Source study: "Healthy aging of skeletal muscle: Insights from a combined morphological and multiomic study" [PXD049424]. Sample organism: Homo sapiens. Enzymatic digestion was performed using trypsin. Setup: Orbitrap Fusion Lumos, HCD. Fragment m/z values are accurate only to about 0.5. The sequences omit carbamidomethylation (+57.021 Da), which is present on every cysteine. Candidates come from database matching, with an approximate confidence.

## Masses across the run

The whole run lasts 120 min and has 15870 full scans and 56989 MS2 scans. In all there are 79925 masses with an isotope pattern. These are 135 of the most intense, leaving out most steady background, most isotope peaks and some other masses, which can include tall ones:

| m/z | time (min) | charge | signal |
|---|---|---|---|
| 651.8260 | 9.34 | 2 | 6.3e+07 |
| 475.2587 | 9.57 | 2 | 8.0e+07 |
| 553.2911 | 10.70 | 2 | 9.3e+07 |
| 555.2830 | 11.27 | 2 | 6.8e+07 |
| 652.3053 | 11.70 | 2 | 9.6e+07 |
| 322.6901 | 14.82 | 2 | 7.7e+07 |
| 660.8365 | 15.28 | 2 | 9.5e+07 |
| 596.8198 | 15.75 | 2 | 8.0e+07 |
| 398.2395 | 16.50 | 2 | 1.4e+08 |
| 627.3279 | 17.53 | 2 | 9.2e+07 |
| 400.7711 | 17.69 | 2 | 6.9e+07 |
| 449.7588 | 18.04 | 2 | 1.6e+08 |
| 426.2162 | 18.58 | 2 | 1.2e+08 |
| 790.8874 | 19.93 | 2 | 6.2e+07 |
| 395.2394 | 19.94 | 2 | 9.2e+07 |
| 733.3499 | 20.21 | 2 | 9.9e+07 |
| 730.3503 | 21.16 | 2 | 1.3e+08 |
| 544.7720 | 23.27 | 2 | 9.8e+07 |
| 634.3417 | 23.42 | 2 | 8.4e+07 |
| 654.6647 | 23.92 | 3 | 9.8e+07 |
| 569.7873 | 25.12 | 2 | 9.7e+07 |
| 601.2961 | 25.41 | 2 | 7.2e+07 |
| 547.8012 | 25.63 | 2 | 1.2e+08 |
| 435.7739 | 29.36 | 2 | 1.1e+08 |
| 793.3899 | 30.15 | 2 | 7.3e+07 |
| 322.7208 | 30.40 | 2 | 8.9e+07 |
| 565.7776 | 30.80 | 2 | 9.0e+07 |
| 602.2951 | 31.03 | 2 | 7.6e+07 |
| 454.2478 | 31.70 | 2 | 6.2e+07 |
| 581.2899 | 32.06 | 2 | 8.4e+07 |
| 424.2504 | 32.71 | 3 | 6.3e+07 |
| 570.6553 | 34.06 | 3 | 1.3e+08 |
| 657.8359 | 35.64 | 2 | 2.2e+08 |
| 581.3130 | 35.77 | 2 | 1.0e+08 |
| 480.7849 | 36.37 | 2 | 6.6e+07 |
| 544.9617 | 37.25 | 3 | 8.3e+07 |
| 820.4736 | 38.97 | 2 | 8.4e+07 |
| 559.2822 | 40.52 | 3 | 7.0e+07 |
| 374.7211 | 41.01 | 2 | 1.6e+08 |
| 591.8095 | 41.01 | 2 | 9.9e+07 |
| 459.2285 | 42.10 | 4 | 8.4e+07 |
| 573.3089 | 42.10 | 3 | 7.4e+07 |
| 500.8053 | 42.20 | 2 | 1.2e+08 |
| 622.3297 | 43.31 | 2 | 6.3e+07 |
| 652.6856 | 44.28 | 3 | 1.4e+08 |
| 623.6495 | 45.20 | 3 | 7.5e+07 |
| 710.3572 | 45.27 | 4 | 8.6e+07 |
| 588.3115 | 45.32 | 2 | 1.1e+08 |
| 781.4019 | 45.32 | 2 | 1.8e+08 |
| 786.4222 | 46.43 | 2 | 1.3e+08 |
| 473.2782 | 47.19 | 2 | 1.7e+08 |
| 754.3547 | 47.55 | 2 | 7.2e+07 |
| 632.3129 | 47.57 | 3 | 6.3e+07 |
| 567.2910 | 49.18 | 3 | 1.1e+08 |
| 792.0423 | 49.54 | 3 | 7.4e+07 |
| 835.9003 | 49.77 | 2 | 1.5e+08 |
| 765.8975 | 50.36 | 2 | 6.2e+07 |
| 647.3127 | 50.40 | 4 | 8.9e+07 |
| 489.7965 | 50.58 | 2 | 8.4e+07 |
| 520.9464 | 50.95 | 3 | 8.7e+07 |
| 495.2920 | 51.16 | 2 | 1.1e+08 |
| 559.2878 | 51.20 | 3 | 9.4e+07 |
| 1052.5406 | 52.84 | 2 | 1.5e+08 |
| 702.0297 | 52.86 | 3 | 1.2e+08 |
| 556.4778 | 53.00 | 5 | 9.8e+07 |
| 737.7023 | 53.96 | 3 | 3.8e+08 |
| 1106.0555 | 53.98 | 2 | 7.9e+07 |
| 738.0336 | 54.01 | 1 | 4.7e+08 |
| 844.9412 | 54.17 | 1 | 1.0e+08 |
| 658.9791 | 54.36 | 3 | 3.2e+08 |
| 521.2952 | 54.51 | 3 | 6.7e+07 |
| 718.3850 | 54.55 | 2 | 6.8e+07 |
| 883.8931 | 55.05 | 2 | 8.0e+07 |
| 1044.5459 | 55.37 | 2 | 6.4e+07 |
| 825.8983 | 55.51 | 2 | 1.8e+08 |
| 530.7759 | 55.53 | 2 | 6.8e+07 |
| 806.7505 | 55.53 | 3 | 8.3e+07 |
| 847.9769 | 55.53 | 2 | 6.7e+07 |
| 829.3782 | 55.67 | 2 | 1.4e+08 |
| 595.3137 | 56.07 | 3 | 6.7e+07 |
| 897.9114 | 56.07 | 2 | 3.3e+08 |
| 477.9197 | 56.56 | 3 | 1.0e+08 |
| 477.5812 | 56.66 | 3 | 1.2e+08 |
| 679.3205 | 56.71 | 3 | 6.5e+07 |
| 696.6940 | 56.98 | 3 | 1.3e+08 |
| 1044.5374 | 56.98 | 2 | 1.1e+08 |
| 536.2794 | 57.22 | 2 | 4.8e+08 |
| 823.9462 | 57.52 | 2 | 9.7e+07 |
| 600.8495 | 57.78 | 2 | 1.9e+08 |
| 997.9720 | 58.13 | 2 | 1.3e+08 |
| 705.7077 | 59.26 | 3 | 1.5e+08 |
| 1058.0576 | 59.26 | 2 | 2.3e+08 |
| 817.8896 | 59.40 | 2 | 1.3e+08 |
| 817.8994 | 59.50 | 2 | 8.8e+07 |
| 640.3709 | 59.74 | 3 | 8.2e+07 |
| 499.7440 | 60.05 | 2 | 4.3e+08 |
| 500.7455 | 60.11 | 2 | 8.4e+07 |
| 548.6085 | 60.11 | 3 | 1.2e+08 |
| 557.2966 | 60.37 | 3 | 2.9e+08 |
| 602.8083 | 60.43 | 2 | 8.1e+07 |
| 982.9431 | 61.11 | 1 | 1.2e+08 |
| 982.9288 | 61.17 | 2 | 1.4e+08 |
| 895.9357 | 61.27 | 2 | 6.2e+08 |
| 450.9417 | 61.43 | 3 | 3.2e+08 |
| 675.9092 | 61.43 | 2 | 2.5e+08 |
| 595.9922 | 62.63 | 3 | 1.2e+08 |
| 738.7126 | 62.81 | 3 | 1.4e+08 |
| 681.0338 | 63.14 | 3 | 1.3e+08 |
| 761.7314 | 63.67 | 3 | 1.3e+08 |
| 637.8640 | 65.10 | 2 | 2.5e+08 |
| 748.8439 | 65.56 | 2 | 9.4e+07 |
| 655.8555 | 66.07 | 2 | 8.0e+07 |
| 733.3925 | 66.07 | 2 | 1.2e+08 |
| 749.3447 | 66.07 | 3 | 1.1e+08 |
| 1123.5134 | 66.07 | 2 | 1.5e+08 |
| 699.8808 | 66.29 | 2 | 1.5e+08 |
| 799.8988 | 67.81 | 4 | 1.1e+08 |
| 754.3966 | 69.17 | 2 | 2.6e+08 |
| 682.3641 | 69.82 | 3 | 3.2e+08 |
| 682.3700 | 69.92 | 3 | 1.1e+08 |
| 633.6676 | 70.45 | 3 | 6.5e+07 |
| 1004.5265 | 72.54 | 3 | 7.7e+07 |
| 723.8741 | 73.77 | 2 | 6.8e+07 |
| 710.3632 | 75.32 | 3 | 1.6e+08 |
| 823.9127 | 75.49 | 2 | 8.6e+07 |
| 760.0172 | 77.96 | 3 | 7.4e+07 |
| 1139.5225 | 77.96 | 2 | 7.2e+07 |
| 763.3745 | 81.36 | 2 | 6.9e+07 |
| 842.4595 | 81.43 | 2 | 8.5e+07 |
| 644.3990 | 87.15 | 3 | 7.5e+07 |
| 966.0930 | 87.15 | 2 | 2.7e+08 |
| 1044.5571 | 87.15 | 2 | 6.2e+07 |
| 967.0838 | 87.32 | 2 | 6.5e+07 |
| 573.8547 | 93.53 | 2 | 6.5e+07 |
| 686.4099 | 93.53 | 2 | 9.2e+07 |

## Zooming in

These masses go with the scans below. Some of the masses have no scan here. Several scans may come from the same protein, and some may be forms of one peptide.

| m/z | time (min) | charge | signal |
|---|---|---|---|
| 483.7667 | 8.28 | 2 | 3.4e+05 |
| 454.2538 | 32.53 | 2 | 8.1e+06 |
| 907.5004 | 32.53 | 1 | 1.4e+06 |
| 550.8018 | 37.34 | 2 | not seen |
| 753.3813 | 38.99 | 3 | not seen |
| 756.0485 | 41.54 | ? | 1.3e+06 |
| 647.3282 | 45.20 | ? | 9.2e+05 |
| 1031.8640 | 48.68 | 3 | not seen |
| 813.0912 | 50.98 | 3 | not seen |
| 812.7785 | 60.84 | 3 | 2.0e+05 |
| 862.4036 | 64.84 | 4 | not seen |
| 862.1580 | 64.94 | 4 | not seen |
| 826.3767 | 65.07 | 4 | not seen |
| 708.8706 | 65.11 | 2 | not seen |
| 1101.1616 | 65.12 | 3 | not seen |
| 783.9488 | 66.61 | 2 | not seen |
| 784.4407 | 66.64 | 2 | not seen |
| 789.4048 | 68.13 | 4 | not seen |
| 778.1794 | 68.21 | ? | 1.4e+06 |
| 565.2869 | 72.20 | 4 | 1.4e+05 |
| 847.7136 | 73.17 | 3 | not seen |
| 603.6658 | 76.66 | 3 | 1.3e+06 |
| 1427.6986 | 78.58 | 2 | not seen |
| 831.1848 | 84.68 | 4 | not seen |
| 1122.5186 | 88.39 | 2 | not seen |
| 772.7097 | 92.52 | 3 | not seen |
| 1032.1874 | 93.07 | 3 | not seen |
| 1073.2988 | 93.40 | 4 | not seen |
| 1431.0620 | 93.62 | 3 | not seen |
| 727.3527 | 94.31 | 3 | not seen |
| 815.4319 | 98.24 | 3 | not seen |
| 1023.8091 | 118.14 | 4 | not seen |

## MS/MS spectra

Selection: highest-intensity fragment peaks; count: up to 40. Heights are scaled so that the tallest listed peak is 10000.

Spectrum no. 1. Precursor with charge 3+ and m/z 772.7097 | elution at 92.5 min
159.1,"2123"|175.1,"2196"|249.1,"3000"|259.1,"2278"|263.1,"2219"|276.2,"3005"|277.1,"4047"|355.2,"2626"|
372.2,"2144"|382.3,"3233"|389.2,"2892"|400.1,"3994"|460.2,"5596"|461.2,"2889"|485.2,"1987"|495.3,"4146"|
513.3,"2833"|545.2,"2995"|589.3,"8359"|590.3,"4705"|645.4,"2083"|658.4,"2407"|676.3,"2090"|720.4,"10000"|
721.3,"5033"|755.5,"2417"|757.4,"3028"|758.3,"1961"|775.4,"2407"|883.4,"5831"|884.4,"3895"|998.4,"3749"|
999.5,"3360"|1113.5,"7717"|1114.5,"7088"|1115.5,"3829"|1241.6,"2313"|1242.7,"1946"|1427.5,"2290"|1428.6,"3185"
Peak assignments: y1 +R at 175.1, y2 +T at 276.2, y3 +L at 389.2, y4 +A at 460.2, y5 +E at 589.3, y6 +M at 720.4, y7 +Y at 883.4, y8 +D at 998.4, y9 +D at 1113.5, y12 +DAQ(deam) at 1428.6, b2 +GT at 159.1, b5 +GAL at 400.1, b6 +I at 513.3, b7 +Y at 676.3, b8 +V at 775.4, b5-H2O at 382.3, b6-H2O at 495.3, b7-H2O at 658.4, b8-H2O at 757.4, a6 at 485.2, y2-NH3 or a4 at 259.1, y3-NH3 or a5 at 372.2, y6 isotope at 721.3, y7 isotope at 884.4
Ranking: {"GTGALIYVIDAQ(deam)DDYMEALTR": 0.80, "GTGALIYVIDAQDDYMEALTR via the M+1 peak": 0.10}
Source protein: Ras-related GTP-binding protein C (RRAGC, Q9HB90)

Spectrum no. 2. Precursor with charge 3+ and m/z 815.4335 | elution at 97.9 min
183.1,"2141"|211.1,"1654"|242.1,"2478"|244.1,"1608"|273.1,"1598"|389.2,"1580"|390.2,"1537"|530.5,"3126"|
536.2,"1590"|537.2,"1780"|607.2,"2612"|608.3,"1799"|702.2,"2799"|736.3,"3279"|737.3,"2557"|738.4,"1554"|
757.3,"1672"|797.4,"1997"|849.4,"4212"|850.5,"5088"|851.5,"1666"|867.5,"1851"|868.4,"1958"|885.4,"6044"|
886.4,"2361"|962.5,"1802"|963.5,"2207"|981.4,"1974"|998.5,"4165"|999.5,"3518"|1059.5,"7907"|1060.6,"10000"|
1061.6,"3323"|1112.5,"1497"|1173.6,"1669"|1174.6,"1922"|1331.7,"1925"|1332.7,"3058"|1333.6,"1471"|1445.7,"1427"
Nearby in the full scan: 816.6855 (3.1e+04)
Peak assignments: no ion series assigned
Ranking: no peptide assigned

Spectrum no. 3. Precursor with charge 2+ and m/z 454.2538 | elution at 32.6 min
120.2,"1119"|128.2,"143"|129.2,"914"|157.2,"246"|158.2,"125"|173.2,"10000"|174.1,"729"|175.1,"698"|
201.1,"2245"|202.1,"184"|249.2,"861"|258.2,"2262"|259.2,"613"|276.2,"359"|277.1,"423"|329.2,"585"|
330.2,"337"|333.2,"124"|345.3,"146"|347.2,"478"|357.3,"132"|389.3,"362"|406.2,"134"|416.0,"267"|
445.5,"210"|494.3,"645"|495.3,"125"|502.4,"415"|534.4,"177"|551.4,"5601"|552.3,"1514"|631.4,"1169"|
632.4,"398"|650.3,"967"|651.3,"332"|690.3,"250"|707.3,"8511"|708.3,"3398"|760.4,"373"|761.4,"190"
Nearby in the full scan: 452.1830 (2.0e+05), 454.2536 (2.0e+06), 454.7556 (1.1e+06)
Peak assignments: y1 +R at 175.1, y2 +T at 276.2, y3 +A at 347.2, y4 +F at 494.3, y5 +G at 551.4, y6 +V at 650.3, y7 +G at 707.3, b2 +SL at 201.1, b3 +G at 258.2, b4 +V at 357.3, y1-H2O at 157.2, y7-NH3 at 690.3, a2 at 173.2, precursor-H2O++ at 445.5, F immonium at 120.2, y4 isotope at 495.3, y5 isotope at 552.3, y6 isotope at 651.3, y7 isotope at 708.3
Ranking: {"SLGVGFATR": 0.99}
Source protein: Fatty acid-binding protein, heart (FABP3, P05413)

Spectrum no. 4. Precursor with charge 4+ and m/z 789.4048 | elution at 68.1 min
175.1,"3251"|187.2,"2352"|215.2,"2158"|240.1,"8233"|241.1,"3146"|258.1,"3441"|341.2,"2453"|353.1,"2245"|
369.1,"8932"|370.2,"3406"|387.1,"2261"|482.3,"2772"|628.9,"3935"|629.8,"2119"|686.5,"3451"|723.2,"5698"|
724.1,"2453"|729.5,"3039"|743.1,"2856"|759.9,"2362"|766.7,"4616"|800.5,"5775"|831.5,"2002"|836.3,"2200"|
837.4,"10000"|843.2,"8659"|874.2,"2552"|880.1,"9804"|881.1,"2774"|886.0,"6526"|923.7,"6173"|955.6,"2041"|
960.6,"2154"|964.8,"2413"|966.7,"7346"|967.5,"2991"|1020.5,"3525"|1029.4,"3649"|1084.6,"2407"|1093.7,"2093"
Peak assignments: y1 +R at 175.1, y11++ at 628.9, y13++ +LD at 743.1, y15++ +SV at 836.3, y17++ +EQ at 964.8, y20+++ +LQQ at 766.7, y21+++ +T at 800.5, y22+++ +Q at 843.2, b2 +EQ at 258.1, b3 +E at 387.1, y17-H2O++ at 955.6, b2-H2O at 240.1, b3-H2O at 369.1, b4-H2O at 482.3, y12++ or y18+++ at 686.5
Ranking: {"EQELQQTLQQEQSVLDQLRGEAEAARR via the M+1 peak": 0.85, "another sequence or form": 0.15}
Source protein: Plectin (PLEC, Q15149)

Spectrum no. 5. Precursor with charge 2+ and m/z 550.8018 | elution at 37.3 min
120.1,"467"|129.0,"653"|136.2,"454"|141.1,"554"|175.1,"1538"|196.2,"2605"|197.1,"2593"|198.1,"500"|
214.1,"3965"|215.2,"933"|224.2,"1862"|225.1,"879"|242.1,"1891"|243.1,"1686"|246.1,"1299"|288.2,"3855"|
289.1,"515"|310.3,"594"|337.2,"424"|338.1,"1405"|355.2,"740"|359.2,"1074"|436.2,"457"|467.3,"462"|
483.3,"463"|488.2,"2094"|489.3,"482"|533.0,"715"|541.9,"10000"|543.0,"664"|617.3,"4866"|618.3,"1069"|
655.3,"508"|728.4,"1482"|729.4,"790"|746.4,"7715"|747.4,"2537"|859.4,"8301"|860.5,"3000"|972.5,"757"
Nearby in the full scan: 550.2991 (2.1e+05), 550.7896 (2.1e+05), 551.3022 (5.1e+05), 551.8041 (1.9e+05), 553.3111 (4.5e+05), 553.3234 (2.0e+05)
Peak assignments: y1 +R at 175.1, y2 +A at 246.1, y3 +L at 359.2, y4 +E at 488.2, y5 +E at 617.3, y6 +E at 746.4, y7 +L at 859.4, y8 +L at 972.5, b2 +QL at 242.1, b3 +L at 355.2, b2-H2O at 224.2, b3-H2O at 337.2, b3-NH3 at 338.1, b4-NH3 at 467.3, a2 at 214.1, precursor-H2O++ at 541.9, y4 isotope at 489.3, y5 isotope at 618.3, y6 isotope at 747.4, y7 isotope at 860.5
Ranking: {"QLLEEELAR": 0.99}
Source protein: Plectin (PLEC, Q15149)

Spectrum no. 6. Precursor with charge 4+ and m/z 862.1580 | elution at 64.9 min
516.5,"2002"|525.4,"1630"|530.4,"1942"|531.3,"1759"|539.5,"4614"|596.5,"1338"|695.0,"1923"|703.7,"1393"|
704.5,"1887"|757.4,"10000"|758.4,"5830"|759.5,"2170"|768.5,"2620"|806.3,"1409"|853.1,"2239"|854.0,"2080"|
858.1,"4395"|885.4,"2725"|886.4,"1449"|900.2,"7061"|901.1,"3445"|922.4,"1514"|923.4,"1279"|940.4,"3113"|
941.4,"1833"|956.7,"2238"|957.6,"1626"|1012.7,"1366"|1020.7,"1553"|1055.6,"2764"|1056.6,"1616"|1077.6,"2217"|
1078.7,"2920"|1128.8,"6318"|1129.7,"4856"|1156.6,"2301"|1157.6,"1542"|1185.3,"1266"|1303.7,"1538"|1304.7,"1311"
Peak assignments: y4 at 531.3, y6 +PE at 757.4, y7 +K at 885.4, y9 +GL at 1055.6, y10 +T at 1156.6, y11 +F at 1303.7, y15++ at 900.2, y16++ +I at 956.7, y17++ +Q at 1020.7, y19++ +TD at 1128.8, y20++ +I at 1185.3, b8 at 940.4, b9++ +H at 539.5, b15++ at 853.1, b8-H2O at 922.4, y6 isotope at 758.4, y7 isotope at 886.4, b8 isotope at 941.4, y9 isotope at 1056.6, y10 isotope at 1157.6, y11 isotope at 1304.7
Ranking: {"EGSTHNWQHITDQIGMFCFTGLKPEQVER": 0.99}
Source protein: Aspartate aminotransferase, mitochondrial (GOT2, P00505)

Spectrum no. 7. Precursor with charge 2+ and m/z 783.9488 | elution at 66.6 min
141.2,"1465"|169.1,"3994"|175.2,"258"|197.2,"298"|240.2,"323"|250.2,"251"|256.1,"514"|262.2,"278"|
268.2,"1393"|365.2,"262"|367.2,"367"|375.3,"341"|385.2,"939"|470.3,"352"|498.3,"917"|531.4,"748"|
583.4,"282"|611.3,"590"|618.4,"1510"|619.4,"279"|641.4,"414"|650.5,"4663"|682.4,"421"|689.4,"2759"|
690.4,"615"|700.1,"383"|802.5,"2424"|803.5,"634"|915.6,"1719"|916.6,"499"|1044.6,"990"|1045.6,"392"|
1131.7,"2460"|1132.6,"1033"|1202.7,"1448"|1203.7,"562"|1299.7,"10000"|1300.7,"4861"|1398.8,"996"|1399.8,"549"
Peak assignments: y1 +R at 175.2, y2 +S at 262.2, y3 +L at 375.3, y5 +GV at 531.4, y6 +S at 618.4, y7 +A at 689.4, y8 +L at 802.5, y9 +L at 915.6, y10 +E at 1044.6, y11 +S at 1131.7, y12 +A at 1202.7, y13 +P at 1299.7, y13++ at 650.5, y14 +V at 1398.8, y14++ at 700.1, b2 +AP at 169.1, b3 +V at 268.2, b4 +P at 365.2, y13-H2O++ at 641.4, b3-H2O at 250.2, a2 at 141.2, a3 at 240.2, y6 isotope at 619.4, y7 isotope at 690.4, y8 isotope at 803.5, y9 isotope at 916.6, y10 isotope at 1045.6, y11 isotope at 1132.6, y12 isotope at 1203.7, y13 isotope at 1300.7, y14 isotope at 1399.8
Ranking: {"APVPASELLASGVLSR": 0.99}
Source protein: Plectin (PLEC, Q15149)

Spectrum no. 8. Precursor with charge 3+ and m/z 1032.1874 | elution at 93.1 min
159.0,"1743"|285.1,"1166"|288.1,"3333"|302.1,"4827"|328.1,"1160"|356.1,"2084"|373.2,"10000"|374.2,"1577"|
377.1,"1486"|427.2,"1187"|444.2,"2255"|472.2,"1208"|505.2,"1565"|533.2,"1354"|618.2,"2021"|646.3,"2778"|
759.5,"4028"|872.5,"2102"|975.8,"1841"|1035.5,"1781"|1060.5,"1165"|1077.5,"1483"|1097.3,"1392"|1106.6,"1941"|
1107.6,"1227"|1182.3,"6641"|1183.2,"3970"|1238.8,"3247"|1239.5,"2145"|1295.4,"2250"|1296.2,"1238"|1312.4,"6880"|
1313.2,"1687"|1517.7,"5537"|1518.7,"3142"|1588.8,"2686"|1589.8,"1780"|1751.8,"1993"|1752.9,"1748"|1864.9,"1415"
Peak assignments: y10 at 1077.5, y14 at 1517.7, y14++ at 759.5, y15 +A at 1588.8, y16 +Y at 1751.8, y17 +L at 1864.9, y25++ at 1312.4, b2 +WD at 302.1, b3 +A at 373.2, b4 +V at 472.2, y5-H2O at 646.3, y10-NH3 at 1060.5, b3-NH3 at 356.1, a4 at 444.2, b2-NH3 or b5++ at 285.1, W immonium at 159.0, b3 isotope at 374.2, y14 isotope at 1518.7, y15 isotope at 1589.8, y16 isotope at 1752.9
Ranking: {"WDAVPGASGYLILYAPLTEGLAGDEKEMK": 0.90}
Source protein: Collagen alpha-1(XIV) chain (COL14A1, Q05707)

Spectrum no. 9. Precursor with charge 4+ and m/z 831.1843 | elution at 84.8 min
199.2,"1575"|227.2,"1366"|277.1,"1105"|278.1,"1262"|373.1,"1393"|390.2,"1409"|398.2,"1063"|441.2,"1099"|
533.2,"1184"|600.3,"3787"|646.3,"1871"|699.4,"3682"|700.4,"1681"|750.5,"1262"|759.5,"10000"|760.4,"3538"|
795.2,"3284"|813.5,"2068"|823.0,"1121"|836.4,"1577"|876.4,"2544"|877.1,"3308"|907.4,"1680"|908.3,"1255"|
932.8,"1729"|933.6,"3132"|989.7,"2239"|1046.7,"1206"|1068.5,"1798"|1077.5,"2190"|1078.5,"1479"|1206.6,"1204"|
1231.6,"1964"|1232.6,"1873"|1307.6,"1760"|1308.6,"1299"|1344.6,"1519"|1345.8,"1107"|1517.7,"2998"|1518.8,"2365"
Compared with scan 8, the neutral mass is about 227.17 Da heavier. Recurring here: scan 8's y10, y14 and y14++. Shifted by that mass: scan 8's b3 to 600.3 (b5 here), b4 to 699.4 (b6 here).
Peak assignments: y2 +MK at 278.1, y7 at 836.4, y8 +A at 907.4, y10 +GL at 1077.5, y11 +E at 1206.6, y12 +T at 1307.6, y14 +PL at 1517.7, y14++ at 759.5, y15++ +A at 795.2, y16++ +Y at 876.4, y17++ +L at 932.8, y18++ +I at 989.7, b5 at 600.3, b6 +V at 699.4, b11 at 1068.5, b12 +Y at 1231.6, b13 +L at 1344.6, y5-H2O at 646.3, y3-NH3 or y6++ at 390.2, b6 isotope at 700.4, y8 isotope at 908.3, y10 isotope at 1078.5, b12 isotope at 1232.6, y12 isotope at 1308.6, b13 isotope at 1345.8, y14 isotope at 1518.8
Ranking: {"VKWDAVPGASGYLILYAPLTEGLAGDEKEMK": 0.99}
Source protein: Collagen alpha-1(XIV) chain (COL14A1, Q05707)

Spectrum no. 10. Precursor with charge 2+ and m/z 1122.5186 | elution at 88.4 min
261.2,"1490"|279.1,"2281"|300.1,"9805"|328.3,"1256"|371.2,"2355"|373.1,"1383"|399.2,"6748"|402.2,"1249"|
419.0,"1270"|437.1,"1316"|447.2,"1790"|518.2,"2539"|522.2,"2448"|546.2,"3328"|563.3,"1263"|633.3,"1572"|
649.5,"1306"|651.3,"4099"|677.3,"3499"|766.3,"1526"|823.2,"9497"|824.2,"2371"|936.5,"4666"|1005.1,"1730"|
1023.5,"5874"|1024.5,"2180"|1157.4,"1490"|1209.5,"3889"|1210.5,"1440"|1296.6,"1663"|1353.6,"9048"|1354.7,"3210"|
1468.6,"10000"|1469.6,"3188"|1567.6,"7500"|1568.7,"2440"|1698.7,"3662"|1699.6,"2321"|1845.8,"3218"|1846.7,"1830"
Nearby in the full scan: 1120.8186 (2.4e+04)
Peak assignments: y2 +NK at 261.2, y4 +NF at 522.2, y5 +E at 651.3, y6 +D at 766.3, y7 +G at 823.2, y8 +I at 936.5, y9 +S at 1023.5, y10 +W at 1209.5, y11 +S at 1296.6, y12 +G at 1353.6, y13 +D at 1468.6, y14 +V at 1567.6, y15 +M at 1698.7, y16 +F at 1845.8, b3 +ADL at 300.1, b4 +V at 399.2, b5 +F at 546.2, y5-H2O at 633.3, a4 at 371.2, a5 at 518.2, b6 or y12++ at 677.3, y7 isotope at 824.2, y9 isotope at 1024.5, y10 isotope at 1210.5, y12 isotope at 1354.7, y13 isotope at 1469.6, y14 isotope at 1568.7, y15 isotope at 1699.6, y16 isotope at 1846.7
Ranking: {"ADLVFMVDGSWSIGDENFNK": 0.99}
Source protein: Collagen alpha-1(XIV) chain (COL14A1, Q05707)

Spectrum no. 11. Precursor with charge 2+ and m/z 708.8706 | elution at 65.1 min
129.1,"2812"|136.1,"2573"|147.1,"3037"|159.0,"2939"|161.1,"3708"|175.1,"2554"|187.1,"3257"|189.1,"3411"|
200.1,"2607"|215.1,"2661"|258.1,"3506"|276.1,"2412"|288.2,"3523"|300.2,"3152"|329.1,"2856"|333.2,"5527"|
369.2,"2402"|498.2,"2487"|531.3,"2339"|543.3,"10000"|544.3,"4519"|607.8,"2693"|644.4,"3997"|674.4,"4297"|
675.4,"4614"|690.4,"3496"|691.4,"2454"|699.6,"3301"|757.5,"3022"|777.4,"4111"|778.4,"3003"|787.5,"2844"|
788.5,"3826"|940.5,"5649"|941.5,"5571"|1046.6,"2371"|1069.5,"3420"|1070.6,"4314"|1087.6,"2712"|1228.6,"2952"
Peak assignments: y1 +K at 147.1, y9 at 1046.6, y11++ +PA at 607.8, b3 +TTP at 300.2, y1-H2O at 129.1, y2-H2O at 200.1, a2 at 175.1, precursor-H2O++ at 699.6, W immonium at 159.0
Ranking: {"TTPATELDAWLAK": 0.55, "GETSRECVPILR": 0.15, "another sequence or form": 0.30}
More than one peptide fits the precursor and some of the fragments.
Source protein: UPF0696 protein C11orf68 (C11orf68, Q9H3H3), if the peptide is right

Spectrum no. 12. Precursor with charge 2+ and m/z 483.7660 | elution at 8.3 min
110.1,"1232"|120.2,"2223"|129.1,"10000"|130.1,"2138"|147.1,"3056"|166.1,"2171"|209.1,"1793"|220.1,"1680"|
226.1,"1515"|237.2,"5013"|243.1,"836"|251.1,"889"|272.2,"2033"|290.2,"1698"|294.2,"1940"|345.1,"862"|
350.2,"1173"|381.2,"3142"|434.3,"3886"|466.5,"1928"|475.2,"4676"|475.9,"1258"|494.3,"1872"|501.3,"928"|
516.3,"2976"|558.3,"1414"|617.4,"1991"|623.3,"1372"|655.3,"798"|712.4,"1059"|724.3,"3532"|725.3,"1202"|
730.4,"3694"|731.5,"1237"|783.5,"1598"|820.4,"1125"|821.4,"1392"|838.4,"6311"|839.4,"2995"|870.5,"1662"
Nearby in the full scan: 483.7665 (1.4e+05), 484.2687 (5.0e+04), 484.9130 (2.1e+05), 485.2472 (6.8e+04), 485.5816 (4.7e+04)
Peak assignments: y1 +K at 147.1, y2 +F at 294.2, y3 +S at 381.2, y4 +I at 494.3, y5 +E at 623.3, y6 +T at 724.3, y7 +N at 838.4, b2 +KN at 243.1, b4++ +TE at 237.2, b7 +ISF at 820.4, y1-H2O at 129.1, b2-NH3 at 226.1, b6-H2O at 655.3, a5 at 558.3, precursor-H2O++ at 475.2, F immonium at 120.2, y6 isotope at 725.3, y7 isotope at 839.4
Ranking: {"KNTEISFK": 0.99}
Source protein: Fatty acid-binding protein, heart (FABP3, P05413) (or a close relative)

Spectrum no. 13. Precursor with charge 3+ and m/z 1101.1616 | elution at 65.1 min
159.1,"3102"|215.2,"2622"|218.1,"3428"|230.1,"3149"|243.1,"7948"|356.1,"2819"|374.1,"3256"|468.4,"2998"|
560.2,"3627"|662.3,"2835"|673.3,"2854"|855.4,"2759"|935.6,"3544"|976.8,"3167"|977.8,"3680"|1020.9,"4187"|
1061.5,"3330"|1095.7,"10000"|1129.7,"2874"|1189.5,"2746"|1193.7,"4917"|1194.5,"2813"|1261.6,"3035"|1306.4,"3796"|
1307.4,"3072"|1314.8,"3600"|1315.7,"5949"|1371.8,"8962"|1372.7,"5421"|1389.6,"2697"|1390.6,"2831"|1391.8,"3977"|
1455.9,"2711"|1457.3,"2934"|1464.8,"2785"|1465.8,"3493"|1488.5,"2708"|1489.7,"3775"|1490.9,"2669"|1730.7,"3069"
Peak assignments: y2 +AK at 218.1, y8 at 935.6, y8++ at 468.4, y11++ +WSD at 662.3, y19++ at 1129.7, y20++ +K at 1193.7, y22++ +NE at 1314.8, y23++ +L at 1371.8, y24++ +W at 1464.8, y24+++ at 976.8, y25+++ +M at 1020.9, b2 +EL at 243.1, b3 +M at 374.1, b4 +W at 560.2, b5 +L at 673.3, y24-H2O++ at 1455.9, b3-H2O at 356.1, a2 at 215.2, W immonium at 159.1
Ranking: {"ELMWLNEKEEEEVGFDWSDRNTNMTAK": 0.90}
Source protein: Plectin (PLEC, Q15149)

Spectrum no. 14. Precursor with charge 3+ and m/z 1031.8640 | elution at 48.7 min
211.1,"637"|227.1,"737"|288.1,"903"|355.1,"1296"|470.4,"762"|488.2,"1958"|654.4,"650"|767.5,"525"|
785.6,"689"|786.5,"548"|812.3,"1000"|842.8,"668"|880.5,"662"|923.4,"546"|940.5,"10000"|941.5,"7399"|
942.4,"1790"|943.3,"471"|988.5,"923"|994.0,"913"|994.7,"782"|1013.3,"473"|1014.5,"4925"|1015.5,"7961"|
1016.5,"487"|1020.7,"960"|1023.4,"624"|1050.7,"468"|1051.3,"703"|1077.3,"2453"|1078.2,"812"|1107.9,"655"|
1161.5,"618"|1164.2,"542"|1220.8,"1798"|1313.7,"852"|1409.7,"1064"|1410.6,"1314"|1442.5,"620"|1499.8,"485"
Peak assignments: y7 at 940.5, y12 at 1409.7, y18++ at 1050.7, y26+++ at 994.0, b2 +IP at 211.1, b6 at 654.4, b7 +L at 767.5, b8 +L at 880.5, b14++ at 785.6, b15++ +N at 842.8, b20++ at 1077.3, y7-NH3 at 923.4
Ranking: {"IPEQSVLLLHACAHNPTGVDPRPEQWK via the M+1 peak": 0.30, "IPEQSVLLLHACAHN(deam)PTGVDPRPEQWK": 0.25, "IPEQSVLLLHACAHNPTGVDPRPEQ(deam)WK": 0.15, "another sequence or form": 0.30}
Source protein: Aspartate aminotransferase, mitochondrial (GOT2, P00505), if the peptide is right

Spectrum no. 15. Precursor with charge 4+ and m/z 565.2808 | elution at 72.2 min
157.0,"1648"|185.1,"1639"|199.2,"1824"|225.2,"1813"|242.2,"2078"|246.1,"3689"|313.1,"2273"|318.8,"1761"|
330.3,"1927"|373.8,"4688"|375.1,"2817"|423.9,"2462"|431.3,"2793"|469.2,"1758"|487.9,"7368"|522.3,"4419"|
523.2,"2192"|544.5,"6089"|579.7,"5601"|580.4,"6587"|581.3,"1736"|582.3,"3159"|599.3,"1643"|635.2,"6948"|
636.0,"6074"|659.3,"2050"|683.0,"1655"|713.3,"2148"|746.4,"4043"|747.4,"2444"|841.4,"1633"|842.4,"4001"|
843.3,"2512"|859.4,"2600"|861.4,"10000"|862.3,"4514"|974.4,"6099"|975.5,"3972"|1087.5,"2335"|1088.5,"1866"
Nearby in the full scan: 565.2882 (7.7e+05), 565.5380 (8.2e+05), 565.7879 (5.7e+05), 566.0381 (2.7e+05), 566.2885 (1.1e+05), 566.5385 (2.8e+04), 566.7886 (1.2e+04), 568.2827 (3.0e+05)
Peak assignments: y2 +AR at 246.1, y6 at 746.4, y6++ at 373.8, y7 +L at 859.4, b10++ at 579.7, y1-H2O at 157.0, y5-H2O at 599.3, y7-NH3 at 842.4, y6 isotope at 747.4, y7-NH3 isotope at 843.3
Ranking: {"AETEQGEQQRQLLEEELAR via the M+1 peak": 0.40, "AETEQGEQQR(cit)QLLEEELAR": 0.25, "AETEQ(deam)GEQQRQLLEEELAR": 0.05, "another sequence or form": 0.30}
Source protein: Plectin (PLEC, Q15149), if the peptide is right

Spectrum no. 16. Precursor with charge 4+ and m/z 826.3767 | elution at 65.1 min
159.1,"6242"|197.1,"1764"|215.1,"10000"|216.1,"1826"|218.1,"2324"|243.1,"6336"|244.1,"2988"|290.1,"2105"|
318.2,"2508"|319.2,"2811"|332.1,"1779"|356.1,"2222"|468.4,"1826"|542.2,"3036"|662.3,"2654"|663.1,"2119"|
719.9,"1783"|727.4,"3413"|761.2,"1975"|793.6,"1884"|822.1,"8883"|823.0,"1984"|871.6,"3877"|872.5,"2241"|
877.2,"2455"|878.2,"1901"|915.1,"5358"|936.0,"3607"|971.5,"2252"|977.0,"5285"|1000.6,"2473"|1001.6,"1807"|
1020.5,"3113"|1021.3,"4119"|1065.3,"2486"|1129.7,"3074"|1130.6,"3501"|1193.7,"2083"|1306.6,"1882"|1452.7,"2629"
Peak assignments: y2 +AK at 218.1, y3 +T at 319.2, y8++ at 468.4, y11++ +WSD at 662.3, y12++ +D at 719.9, y13++ +F at 793.6, y15++ +VG at 871.6, y16++ +E at 936.0, y17++ +E at 1000.6, y18++ +E at 1065.3, y19++ +E at 1129.7, y20++ +K at 1193.7, y22+++ +NE at 877.2, y23+++ +L at 915.1, y24+++ +W at 977.0, y25+++ +M at 1020.5, b2 +EL at 243.1, b3-H2O at 356.1, b4-H2O at 542.2, a2 at 215.1, W immonium at 159.1
Ranking: {"ELMWLNEKEEEEVGFDWSDRNTNMTAK via the M+1 peak": 0.98}
Source protein: Plectin (PLEC, Q15149)

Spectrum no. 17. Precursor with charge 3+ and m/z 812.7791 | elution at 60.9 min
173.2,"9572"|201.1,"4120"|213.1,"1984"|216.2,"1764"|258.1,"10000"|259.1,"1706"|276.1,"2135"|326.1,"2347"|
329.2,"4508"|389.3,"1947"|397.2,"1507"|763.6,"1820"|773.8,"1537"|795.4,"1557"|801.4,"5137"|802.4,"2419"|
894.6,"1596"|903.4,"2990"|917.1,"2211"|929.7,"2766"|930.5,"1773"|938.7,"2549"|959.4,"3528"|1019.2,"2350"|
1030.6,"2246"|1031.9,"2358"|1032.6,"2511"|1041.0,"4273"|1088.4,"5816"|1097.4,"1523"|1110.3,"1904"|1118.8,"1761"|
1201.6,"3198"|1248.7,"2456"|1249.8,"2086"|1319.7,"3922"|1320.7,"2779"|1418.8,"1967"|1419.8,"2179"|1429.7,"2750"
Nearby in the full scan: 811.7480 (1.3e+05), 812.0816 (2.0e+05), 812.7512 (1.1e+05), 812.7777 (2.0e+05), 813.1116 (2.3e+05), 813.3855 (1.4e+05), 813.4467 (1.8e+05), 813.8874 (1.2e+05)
Peak assignments: y2 +EK at 276.1, y3 +I at 389.3, y7 at 801.4, y9 +TK at 1030.6, y11 +SM at 1248.7, y12 +A at 1319.7, y13 +V at 1418.8, y14++ +Q at 773.8, y16++ +TR(cit) at 903.4, y17++ +A at 938.7, y19++ +GF at 1041.0, y21++ +GV at 1118.8, b2 +SL at 201.1, b3 +G at 258.1, a2 at 173.2, a4 at 329.2, y17-H2O++ or y8 at 929.7, y7 isotope at 802.4, y11 isotope at 1249.8, y12 isotope at 1320.7, y13 isotope at 1419.8
Ranking: {"SLGVGFATR(cit)QVASMTKPTTIIEK": 0.85, "another sequence or form": 0.15}
Source protein: Fatty acid-binding protein, heart (FABP3, P05413)

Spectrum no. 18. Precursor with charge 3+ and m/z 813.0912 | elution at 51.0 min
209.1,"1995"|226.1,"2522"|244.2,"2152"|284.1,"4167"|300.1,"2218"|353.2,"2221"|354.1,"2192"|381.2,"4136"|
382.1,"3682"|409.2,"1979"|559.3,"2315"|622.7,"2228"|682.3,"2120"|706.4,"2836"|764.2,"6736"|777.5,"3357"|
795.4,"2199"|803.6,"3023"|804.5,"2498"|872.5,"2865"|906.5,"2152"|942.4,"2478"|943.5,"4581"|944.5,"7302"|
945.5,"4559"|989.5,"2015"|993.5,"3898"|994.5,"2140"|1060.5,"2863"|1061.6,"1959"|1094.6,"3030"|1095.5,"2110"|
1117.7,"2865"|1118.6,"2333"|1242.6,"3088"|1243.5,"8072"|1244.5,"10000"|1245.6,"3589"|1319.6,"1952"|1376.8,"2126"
Peak assignments: y6 at 706.4, y7 +A at 777.5, y8 +E at 906.5, y9 +S at 993.5, y10 +T at 1094.6, y12 +PQ at 1319.6, y13 +G at 1376.8, b2 +AH at 209.1, b4++ +LQ at 226.1, b9 at 803.6, b11 +SV at 989.5, b12 +A at 1060.5, b13 +G at 1117.7, y5 or b13++ at 559.3, b10-H2O or y18-H2O++ at 872.5, y9 isotope at 994.5, b12 isotope at 1061.6, y10 isotope at 1095.5, b13 isotope at 1118.6
Ranking: {"AHLQGPAGASVAGPQTSEAFAITVR via the M+1 peak": 0.85, "another sequence or form": 0.15}
Source protein: Chondroitin sulfate proteoglycan 4 (CSPG4, Q6UVK1)

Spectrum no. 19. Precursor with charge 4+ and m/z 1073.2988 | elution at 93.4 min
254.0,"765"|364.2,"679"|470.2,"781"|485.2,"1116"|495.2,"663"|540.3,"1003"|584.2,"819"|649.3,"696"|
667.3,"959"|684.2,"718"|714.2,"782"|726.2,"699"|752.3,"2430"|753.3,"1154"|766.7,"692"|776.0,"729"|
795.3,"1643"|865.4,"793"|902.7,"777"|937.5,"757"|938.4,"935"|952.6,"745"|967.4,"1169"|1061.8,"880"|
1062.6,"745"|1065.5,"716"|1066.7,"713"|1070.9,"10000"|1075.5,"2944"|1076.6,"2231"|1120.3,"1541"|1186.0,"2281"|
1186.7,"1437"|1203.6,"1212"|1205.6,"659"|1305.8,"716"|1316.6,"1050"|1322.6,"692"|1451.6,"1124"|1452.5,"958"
Peak assignments: y4 at 540.3, y6 +PD at 752.3, y7 +L at 865.4, y9 +PL at 1075.5, y10 +K at 1203.6, y11 +L at 1316.6, y19++ at 1070.9, y19+++ at 714.2, y20++ +V at 1120.3, y21++ +M at 1186.0, b3 +VTY at 364.2, b4 +M at 495.2, b6 +TA at 667.3, b7 +Q at 795.3, b9 +GD at 967.4, b12 +PEE at 1322.6, b13 +E at 1451.6, b14++ +V at 776.0, y10-NH3 at 1186.7, y19-H2O++ at 1061.8, b6-H2O at 649.3, y6 isotope at 753.3, y9 isotope at 1076.6, b13 isotope at 1452.5
Ranking: {"VTYMTAQGDPEEEVIGTVMVPGSQNNLLLKPLLPDTEYK": 0.90}
Source protein: Collagen alpha-1(XIV) chain (COL14A1, Q05707)

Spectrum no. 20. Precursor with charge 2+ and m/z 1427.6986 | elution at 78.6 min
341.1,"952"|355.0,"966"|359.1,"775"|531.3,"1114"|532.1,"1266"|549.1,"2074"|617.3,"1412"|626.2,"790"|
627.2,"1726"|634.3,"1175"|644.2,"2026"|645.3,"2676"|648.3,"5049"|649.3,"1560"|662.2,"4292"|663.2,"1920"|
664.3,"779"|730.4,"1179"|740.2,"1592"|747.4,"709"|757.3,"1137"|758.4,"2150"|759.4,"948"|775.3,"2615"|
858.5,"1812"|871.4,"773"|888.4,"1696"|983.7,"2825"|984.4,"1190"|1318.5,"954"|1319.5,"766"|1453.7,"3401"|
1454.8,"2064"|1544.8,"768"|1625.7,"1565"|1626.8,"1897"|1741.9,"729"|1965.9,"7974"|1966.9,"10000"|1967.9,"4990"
Peak assignments: y5 at 648.3, y7 +PI at 858.5, y11 at 1453.7, y13 +GD at 1625.7, y16 +PQD at 1965.9, y16++ at 983.7, b5 at 549.1, b6 +I at 662.2, b7 +L at 775.3, b8 +I at 888.4, b5-NH3 at 532.1, b6-H2O at 644.2, b6-NH3 at 645.3, b7-H2O at 757.3, b7-NH3 at 758.4, b8-NH3 at 871.4, a6 at 634.3, a7 at 747.4, y5 isotope at 649.3, b6 isotope at 663.2, b7-NH3 isotope at 759.4, y11 isotope at 1454.8, y13 isotope at 1626.8, y16 isotope at 1966.9
Ranking: {"SSEMNILIPQDGDYREFPIPEQFK via the M+1 peak": 0.90}
Source protein: Adenylyl cyclase-associated protein 2 (CAP2, P40123)

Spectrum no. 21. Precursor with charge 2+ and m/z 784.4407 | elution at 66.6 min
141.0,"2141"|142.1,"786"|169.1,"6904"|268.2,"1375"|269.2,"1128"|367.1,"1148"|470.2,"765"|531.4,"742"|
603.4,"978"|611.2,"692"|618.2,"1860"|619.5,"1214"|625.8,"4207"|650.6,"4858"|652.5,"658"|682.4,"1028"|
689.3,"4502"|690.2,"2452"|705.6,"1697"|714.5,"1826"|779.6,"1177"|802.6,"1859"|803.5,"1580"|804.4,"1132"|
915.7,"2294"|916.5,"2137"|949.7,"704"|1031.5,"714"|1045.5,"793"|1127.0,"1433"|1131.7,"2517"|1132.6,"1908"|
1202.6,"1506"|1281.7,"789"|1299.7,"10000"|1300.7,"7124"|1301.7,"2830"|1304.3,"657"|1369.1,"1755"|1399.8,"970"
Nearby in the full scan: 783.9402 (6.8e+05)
Peak assignments: y5 at 531.4, y6 +S at 618.2, y7 +A at 689.3, y8 +L at 802.6, y9 +L at 915.7, y11 +SE at 1131.7, y12 +A at 1202.6, y13 +P at 1299.7, y13++ at 650.6, b2 +AP at 169.1, b3 +V at 268.2, b7 at 652.5, b10 +LLA at 949.7, y13-H2O at 1281.7, a2 at 141.0, y7 isotope at 690.2, y11 isotope at 1132.6, y13 isotope at 1300.7
Ranking: {"APVPASELLASGVLSR via the M+1 peak": 0.75, "another sequence or form": 0.25}
Source protein: Plectin (PLEC, Q15149), if the peptide is right

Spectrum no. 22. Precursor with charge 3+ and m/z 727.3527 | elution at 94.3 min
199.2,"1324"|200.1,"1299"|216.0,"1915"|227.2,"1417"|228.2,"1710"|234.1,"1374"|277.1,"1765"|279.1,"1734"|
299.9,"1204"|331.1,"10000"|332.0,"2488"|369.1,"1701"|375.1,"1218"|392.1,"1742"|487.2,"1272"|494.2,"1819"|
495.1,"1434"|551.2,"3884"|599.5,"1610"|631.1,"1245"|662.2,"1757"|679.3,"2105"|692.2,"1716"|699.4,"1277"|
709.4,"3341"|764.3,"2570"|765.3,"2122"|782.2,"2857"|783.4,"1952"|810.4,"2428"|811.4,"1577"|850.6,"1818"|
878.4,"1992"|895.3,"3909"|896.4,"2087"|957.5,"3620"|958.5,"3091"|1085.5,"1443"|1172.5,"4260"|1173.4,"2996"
Peak assignments: y2 +SK at 234.1, y3 +P at 331.1, y4 +Y at 494.2, y5 +G at 551.2, y6 +Q at 679.3, y7 +M at 810.4, y8 +F at 957.5, y9 +Q at 1085.5, y10 +S at 1172.5, b3 +QVF at 375.1, b6 +EYD at 782.2, b7 +L at 895.3, y2-H2O at 216.0, y6-NH3 at 662.2, b4-NH3 at 487.2, b6-H2O at 764.3, b7-NH3 at 878.4, y7 isotope at 811.4, b7 isotope at 896.4, y10 isotope at 1173.4
Ranking: {"QVFEYDLISQFMQGYPSK": 0.99}
Source protein: Myocilin (MYOC, Q99972)

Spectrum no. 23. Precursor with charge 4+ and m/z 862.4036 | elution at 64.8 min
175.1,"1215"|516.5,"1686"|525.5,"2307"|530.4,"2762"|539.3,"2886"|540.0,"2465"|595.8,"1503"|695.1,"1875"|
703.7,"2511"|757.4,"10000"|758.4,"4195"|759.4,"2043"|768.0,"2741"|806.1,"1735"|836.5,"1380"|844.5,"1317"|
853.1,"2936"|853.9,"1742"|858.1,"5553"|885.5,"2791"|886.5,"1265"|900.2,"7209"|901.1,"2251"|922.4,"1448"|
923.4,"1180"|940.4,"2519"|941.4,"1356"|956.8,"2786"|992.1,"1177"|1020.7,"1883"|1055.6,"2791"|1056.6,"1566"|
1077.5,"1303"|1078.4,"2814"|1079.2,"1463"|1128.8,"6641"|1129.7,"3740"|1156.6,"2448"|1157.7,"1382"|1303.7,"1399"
Peak assignments: y1 +R at 175.1, y6 at 757.4, y7 +K at 885.5, y9 +GL at 1055.6, y10 +T at 1156.6, y11 +F at 1303.7, y13++ +FC at 806.1, y15++ +GM at 900.2, y16++ +I at 956.8, y18++ +DQ(deam) at 1078.4, y19++ +T at 1128.8, y21+++ +HI at 836.5, b8 at 940.4, b9 +H at 1077.5, b9++ at 539.3, b10++ +I at 595.8, b8-H2O at 922.4, b15-H2O++ at 844.5, precursor-H2O++++ at 858.1, y6 isotope at 758.4, y7 isotope at 886.5, b8 isotope at 941.4, y9 isotope at 1056.6, y10 isotope at 1157.7
Ranking: {"EGSTHNWQHITDQ(deam)IGMFCFTGLKPEQVER": 0.30, "EGSTHNWQHITDQIGMFCFTGLKPEQ(deam)VER": 0.25, "EGSTHNWQHITDQIGMFCFTGLKPEQVER via the M+1 peak": 0.25, "another sequence or form": 0.20}
Source protein: Aspartate aminotransferase, mitochondrial (GOT2, P00505)

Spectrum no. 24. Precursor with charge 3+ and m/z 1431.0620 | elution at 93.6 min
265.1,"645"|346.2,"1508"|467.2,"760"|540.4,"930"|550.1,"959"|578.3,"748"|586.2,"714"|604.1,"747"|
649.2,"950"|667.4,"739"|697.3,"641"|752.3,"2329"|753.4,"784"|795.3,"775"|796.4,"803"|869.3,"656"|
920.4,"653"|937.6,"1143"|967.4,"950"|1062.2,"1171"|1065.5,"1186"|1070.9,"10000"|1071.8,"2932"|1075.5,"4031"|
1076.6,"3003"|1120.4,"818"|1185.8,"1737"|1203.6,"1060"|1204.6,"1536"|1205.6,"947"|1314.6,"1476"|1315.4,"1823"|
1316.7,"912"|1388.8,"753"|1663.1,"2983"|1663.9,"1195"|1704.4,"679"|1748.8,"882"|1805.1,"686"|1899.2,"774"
Peak assignments: y4 at 540.4, y6 +PD at 752.3, y9 +PLL at 1075.5, y10 +K at 1203.6, y11 +L at 1316.7, y16 at 1899.2, y19++ +PGS at 1070.9, y20++ +V at 1120.4, y21++ +M at 1185.8, y24++ +GTV at 1314.6, y32++ at 1748.8, b6 at 667.4, b7 +Q at 795.3, b9 +GD at 967.4, b3-H2O at 346.2, b5-H2O at 578.3, b6-H2O at 649.2, b32-H2O++ at 1704.4, a4 at 467.2, y6 isotope at 753.4, y9 isotope at 1076.6
Ranking: {"VTYMTAQGDPEEEVIGTVMVPGSQNNLLLKPLLPDTEYK via the M+1 peak": 0.30, "VTYMTAQGDPEEEVIGTVMVPGSQNN(deam)LLLKPLLPDTEYK": 0.20, "VTYMTAQGDPEEEVIGTVMVPGSQN(deam)NLLLKPLLPDTEYK": 0.20, "VTYMTAQGDPEEEVIGTVMVPGSQ(deam)NNLLLKPLLPDTEYK": 0.15, "another sequence or form": 0.15}
Source protein: Collagen alpha-1(XIV) chain (COL14A1, Q05707)

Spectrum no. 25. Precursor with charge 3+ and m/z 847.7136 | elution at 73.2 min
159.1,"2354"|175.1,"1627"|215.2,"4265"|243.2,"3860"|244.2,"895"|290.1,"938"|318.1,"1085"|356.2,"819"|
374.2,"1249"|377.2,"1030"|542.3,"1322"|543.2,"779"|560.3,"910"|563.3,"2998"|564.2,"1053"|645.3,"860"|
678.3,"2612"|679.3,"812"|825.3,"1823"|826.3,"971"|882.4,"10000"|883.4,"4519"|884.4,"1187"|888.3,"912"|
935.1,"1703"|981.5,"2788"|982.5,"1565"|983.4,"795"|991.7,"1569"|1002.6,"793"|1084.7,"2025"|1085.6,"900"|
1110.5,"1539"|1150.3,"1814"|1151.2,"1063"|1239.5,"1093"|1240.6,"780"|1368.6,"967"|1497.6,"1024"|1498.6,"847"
Relative to scan 13, this peptide measures about 760.34 Da lighter. The peaks in common include that scan's b2, b3 and b4. Moved by the same mass, divided by the ion's charge: that scan's y8 to 175.1 (y1 here), y22++ to 935.1 (y15++ here), y23++ to 991.7 (y16++ here), y24++ to 1084.7 (y17++ here).
Peak assignments: y1 +R at 175.1, y2 +D at 290.1, y3 +S at 377.2, y4 +W at 563.3, y5 +D at 678.3, y6 +F at 825.3, y7 +G at 882.4, y8 +V at 981.5, y9 +E at 1110.5, y10 +E at 1239.5, y11 +E at 1368.6, y12 +E at 1497.6, y15++ +NEK at 935.1, y16++ +L at 991.7, y17++ +W at 1084.7, y18++ +M at 1150.3, b2 +EL at 243.2, b3 +M at 374.2, b4 +W at 560.3, b3-H2O at 356.2, b4-H2O at 542.3, a2 at 215.2, a5 at 645.3, W immonium at 159.1, y4 isotope at 564.2, y5 isotope at 679.3, y6 isotope at 826.3, y7 isotope at 883.4, y8 isotope at 982.5, y10 isotope at 1240.6, y12 isotope at 1498.6
Ranking: {"ELMWLNEKEEEEVGFDWSDR": 0.99}
Source protein: Plectin (PLEC, Q15149)

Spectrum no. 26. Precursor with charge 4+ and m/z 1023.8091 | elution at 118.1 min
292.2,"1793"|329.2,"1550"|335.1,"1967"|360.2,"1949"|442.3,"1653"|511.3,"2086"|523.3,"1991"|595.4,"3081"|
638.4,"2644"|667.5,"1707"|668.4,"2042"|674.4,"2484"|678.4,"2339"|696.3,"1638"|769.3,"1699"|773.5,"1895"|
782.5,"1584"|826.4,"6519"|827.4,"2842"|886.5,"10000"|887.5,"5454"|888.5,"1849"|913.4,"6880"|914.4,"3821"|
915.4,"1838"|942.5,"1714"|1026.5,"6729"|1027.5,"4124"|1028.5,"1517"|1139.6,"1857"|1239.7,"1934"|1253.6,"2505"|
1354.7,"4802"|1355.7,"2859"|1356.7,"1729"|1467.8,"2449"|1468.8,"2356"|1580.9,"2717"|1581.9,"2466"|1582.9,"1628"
Peak assignments: y3 +NVK at 360.2, y4 +Y at 523.3, y5 +D at 638.4, y6 +M at 769.3, y7 +G at 826.4, y8 +S at 913.4, y9 +L at 1026.5, y10 +L at 1139.6, y11 +N at 1253.6, y12 +T at 1354.7, y13 +I at 1467.8, y14 +L at 1580.9, y35+++ at 1239.7, b8 at 886.5, y7 isotope at 827.4, b8 isotope at 887.5, y8 isotope at 914.4, y9 isotope at 1027.5, y12 isotope at 1355.7, y13 isotope at 1468.8
Ranking: {"IVYKPVSVPGPTLETFVGADINTILITNLLSGMDYNVK": 0.90}
Source protein: Collagen alpha-1(XIV) chain (COL14A1, Q05707)

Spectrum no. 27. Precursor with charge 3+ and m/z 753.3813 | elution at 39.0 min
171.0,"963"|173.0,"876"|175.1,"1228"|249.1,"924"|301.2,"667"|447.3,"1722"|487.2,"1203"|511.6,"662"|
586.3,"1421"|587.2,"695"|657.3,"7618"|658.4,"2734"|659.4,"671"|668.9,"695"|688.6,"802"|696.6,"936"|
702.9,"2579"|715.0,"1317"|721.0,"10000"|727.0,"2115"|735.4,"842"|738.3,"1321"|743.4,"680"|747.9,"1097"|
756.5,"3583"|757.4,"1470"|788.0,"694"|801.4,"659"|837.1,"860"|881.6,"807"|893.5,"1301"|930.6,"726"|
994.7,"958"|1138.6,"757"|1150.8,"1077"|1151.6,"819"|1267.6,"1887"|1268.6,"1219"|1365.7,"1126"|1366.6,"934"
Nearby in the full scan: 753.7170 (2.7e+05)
Peak assignments: y1 +R at 175.1, y4 +AQL at 487.2, y5 +V at 586.3, y6 +A at 657.3, y7 +V at 756.5, y8 +H at 893.5, y8++ at 447.3, y9++ +E at 511.6, b2 +TA at 173.0, b3 +Q at 301.2, b11 at 1365.7, b13++ +HV at 801.4, b14++ +A at 837.1, y7-H2O at 738.3, y16-H3PO4++ at 930.6, y17-H3PO4++ at 994.7, b8-H3PO4 at 881.6, b10-H3PO4 at 1138.6, b11-H3PO4 at 1267.6, b12-H3PO4++ at 702.9, b14-H3PO4++ at 788.0, precursor-H3PO4+++ at 721.0, y5 isotope at 587.2, y6 isotope at 658.4, y7 isotope at 757.4, b11-H3PO4 isotope at 1268.6, b11 isotope at 1366.6
Ranking: {"TAQLERS(ph)LQEEHVAVAQLR": 0.90}
Source protein: Plectin (PLEC, Q15149)

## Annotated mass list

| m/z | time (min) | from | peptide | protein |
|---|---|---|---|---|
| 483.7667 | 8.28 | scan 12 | KNTEISFK | FABP3 (or a close relative) |
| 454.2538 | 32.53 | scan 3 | SLGVGFATR | FABP3 |
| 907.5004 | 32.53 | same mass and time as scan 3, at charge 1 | SLGVGFATR | FABP3 |
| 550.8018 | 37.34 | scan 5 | QLLEEELAR | PLEC |
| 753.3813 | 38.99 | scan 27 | TAQLERS(ph)LQEEHVAVAQLR | PLEC |
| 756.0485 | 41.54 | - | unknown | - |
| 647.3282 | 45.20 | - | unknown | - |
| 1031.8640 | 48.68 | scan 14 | IPEQSVLLLHACAHNPTGVDPRPEQWK via the M+1 peak (only a guess) | GOT2, if the peptide is right |
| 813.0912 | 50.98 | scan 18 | AHLQGPAGASVAGPQTSEAFAITVR via the M+1 peak | CSPG4 |
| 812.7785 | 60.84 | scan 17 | SLGVGFATR(cit)QVASMTKPTTIIEK | FABP3 |
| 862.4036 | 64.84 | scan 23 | EGSTHNWQHITDQ(deam)IGMFCFTGLKPEQVER (modification uncertain) | GOT2 |
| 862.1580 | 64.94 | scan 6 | EGSTHNWQHITDQIGMFCFTGLKPEQVER | GOT2 |
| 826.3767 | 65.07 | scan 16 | ELMWLNEKEEEEVGFDWSDRNTNMTAK via the M+1 peak | PLEC |
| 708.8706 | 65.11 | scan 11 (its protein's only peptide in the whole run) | TTPATELDAWLAK (uncertain) | C11orf68, if the peptide is right (rests on one peptide) |
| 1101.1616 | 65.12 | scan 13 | ELMWLNEKEEEEVGFDWSDRNTNMTAK | PLEC |
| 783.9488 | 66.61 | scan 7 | APVPASELLASGVLSR | PLEC |
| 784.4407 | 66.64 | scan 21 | APVPASELLASGVLSR via the M+1 peak (uncertain) | PLEC, if the peptide is right |
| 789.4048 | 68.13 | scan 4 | EQELQQTLQQEQSVLDQLRGEAEAARR via the M+1 peak | PLEC |
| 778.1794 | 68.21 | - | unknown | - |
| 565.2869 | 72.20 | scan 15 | AETEQGEQQRQLLEEELAR via the M+1 peak (only a guess) | PLEC, if the peptide is right |
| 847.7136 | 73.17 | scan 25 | ELMWLNEKEEEEVGFDWSDR | PLEC |
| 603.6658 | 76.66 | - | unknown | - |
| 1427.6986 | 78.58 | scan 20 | SSEMNILIPQDGDYREFPIPEQFK via the M+1 peak | CAP2 |
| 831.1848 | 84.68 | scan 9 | VKWDAVPGASGYLILYAPLTEGLAGDEKEMK | COL14A1 |
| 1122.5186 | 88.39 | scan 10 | ADLVFMVDGSWSIGDENFNK | COL14A1 |
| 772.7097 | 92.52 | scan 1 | GTGALIYVIDAQ(deam)DDYMEALTR (modification uncertain) | RRAGC |
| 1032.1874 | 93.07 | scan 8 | WDAVPGASGYLILYAPLTEGLAGDEKEMK | COL14A1 |
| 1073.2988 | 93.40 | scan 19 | VTYMTAQGDPEEEVIGTVMVPGSQNNLLLKPLLPDTEYK | COL14A1 |
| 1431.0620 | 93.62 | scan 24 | VTYMTAQGDPEEEVIGTVMVPGSQNNLLLKPLLPDTEYK via the M+1 peak (modification uncertain) | COL14A1 |
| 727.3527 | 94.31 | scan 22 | QVFEYDLISQFMQGYPSK | MYOC |
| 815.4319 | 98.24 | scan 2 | unknown | - |
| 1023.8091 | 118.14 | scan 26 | IVYKPVSVPGPTLETFVGADINTILITNLLSGMDYNVK | COL14A1 |

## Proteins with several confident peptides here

- Scans 3, 12 and 17: 3 peptides of Fatty acid-binding protein, heart (FABP3, P05413). These scans cover residues 23-45 and 59-66 of its 133 residues. 1 of the peptides could also come from a close relative.
- Scans 4, 5, 7, 13, 16, 25 and 27: 6 peptides of Plectin (PLEC, Q15149). These scans cover residues 765-791, 1726-1744, 1867-1875, 2199-2225 and 3447-3462 of its 4684 residues. Scans 15 and 21 may belong here too.
- Scans 8, 9, 10, 19, 24 and 26: 5 peptides of Collagen alpha-1(XIV) chain (COL14A1, Q05707). These scans cover residues 461-491, 767-805, 861-898 and 1031-1050 of its 1796 residues.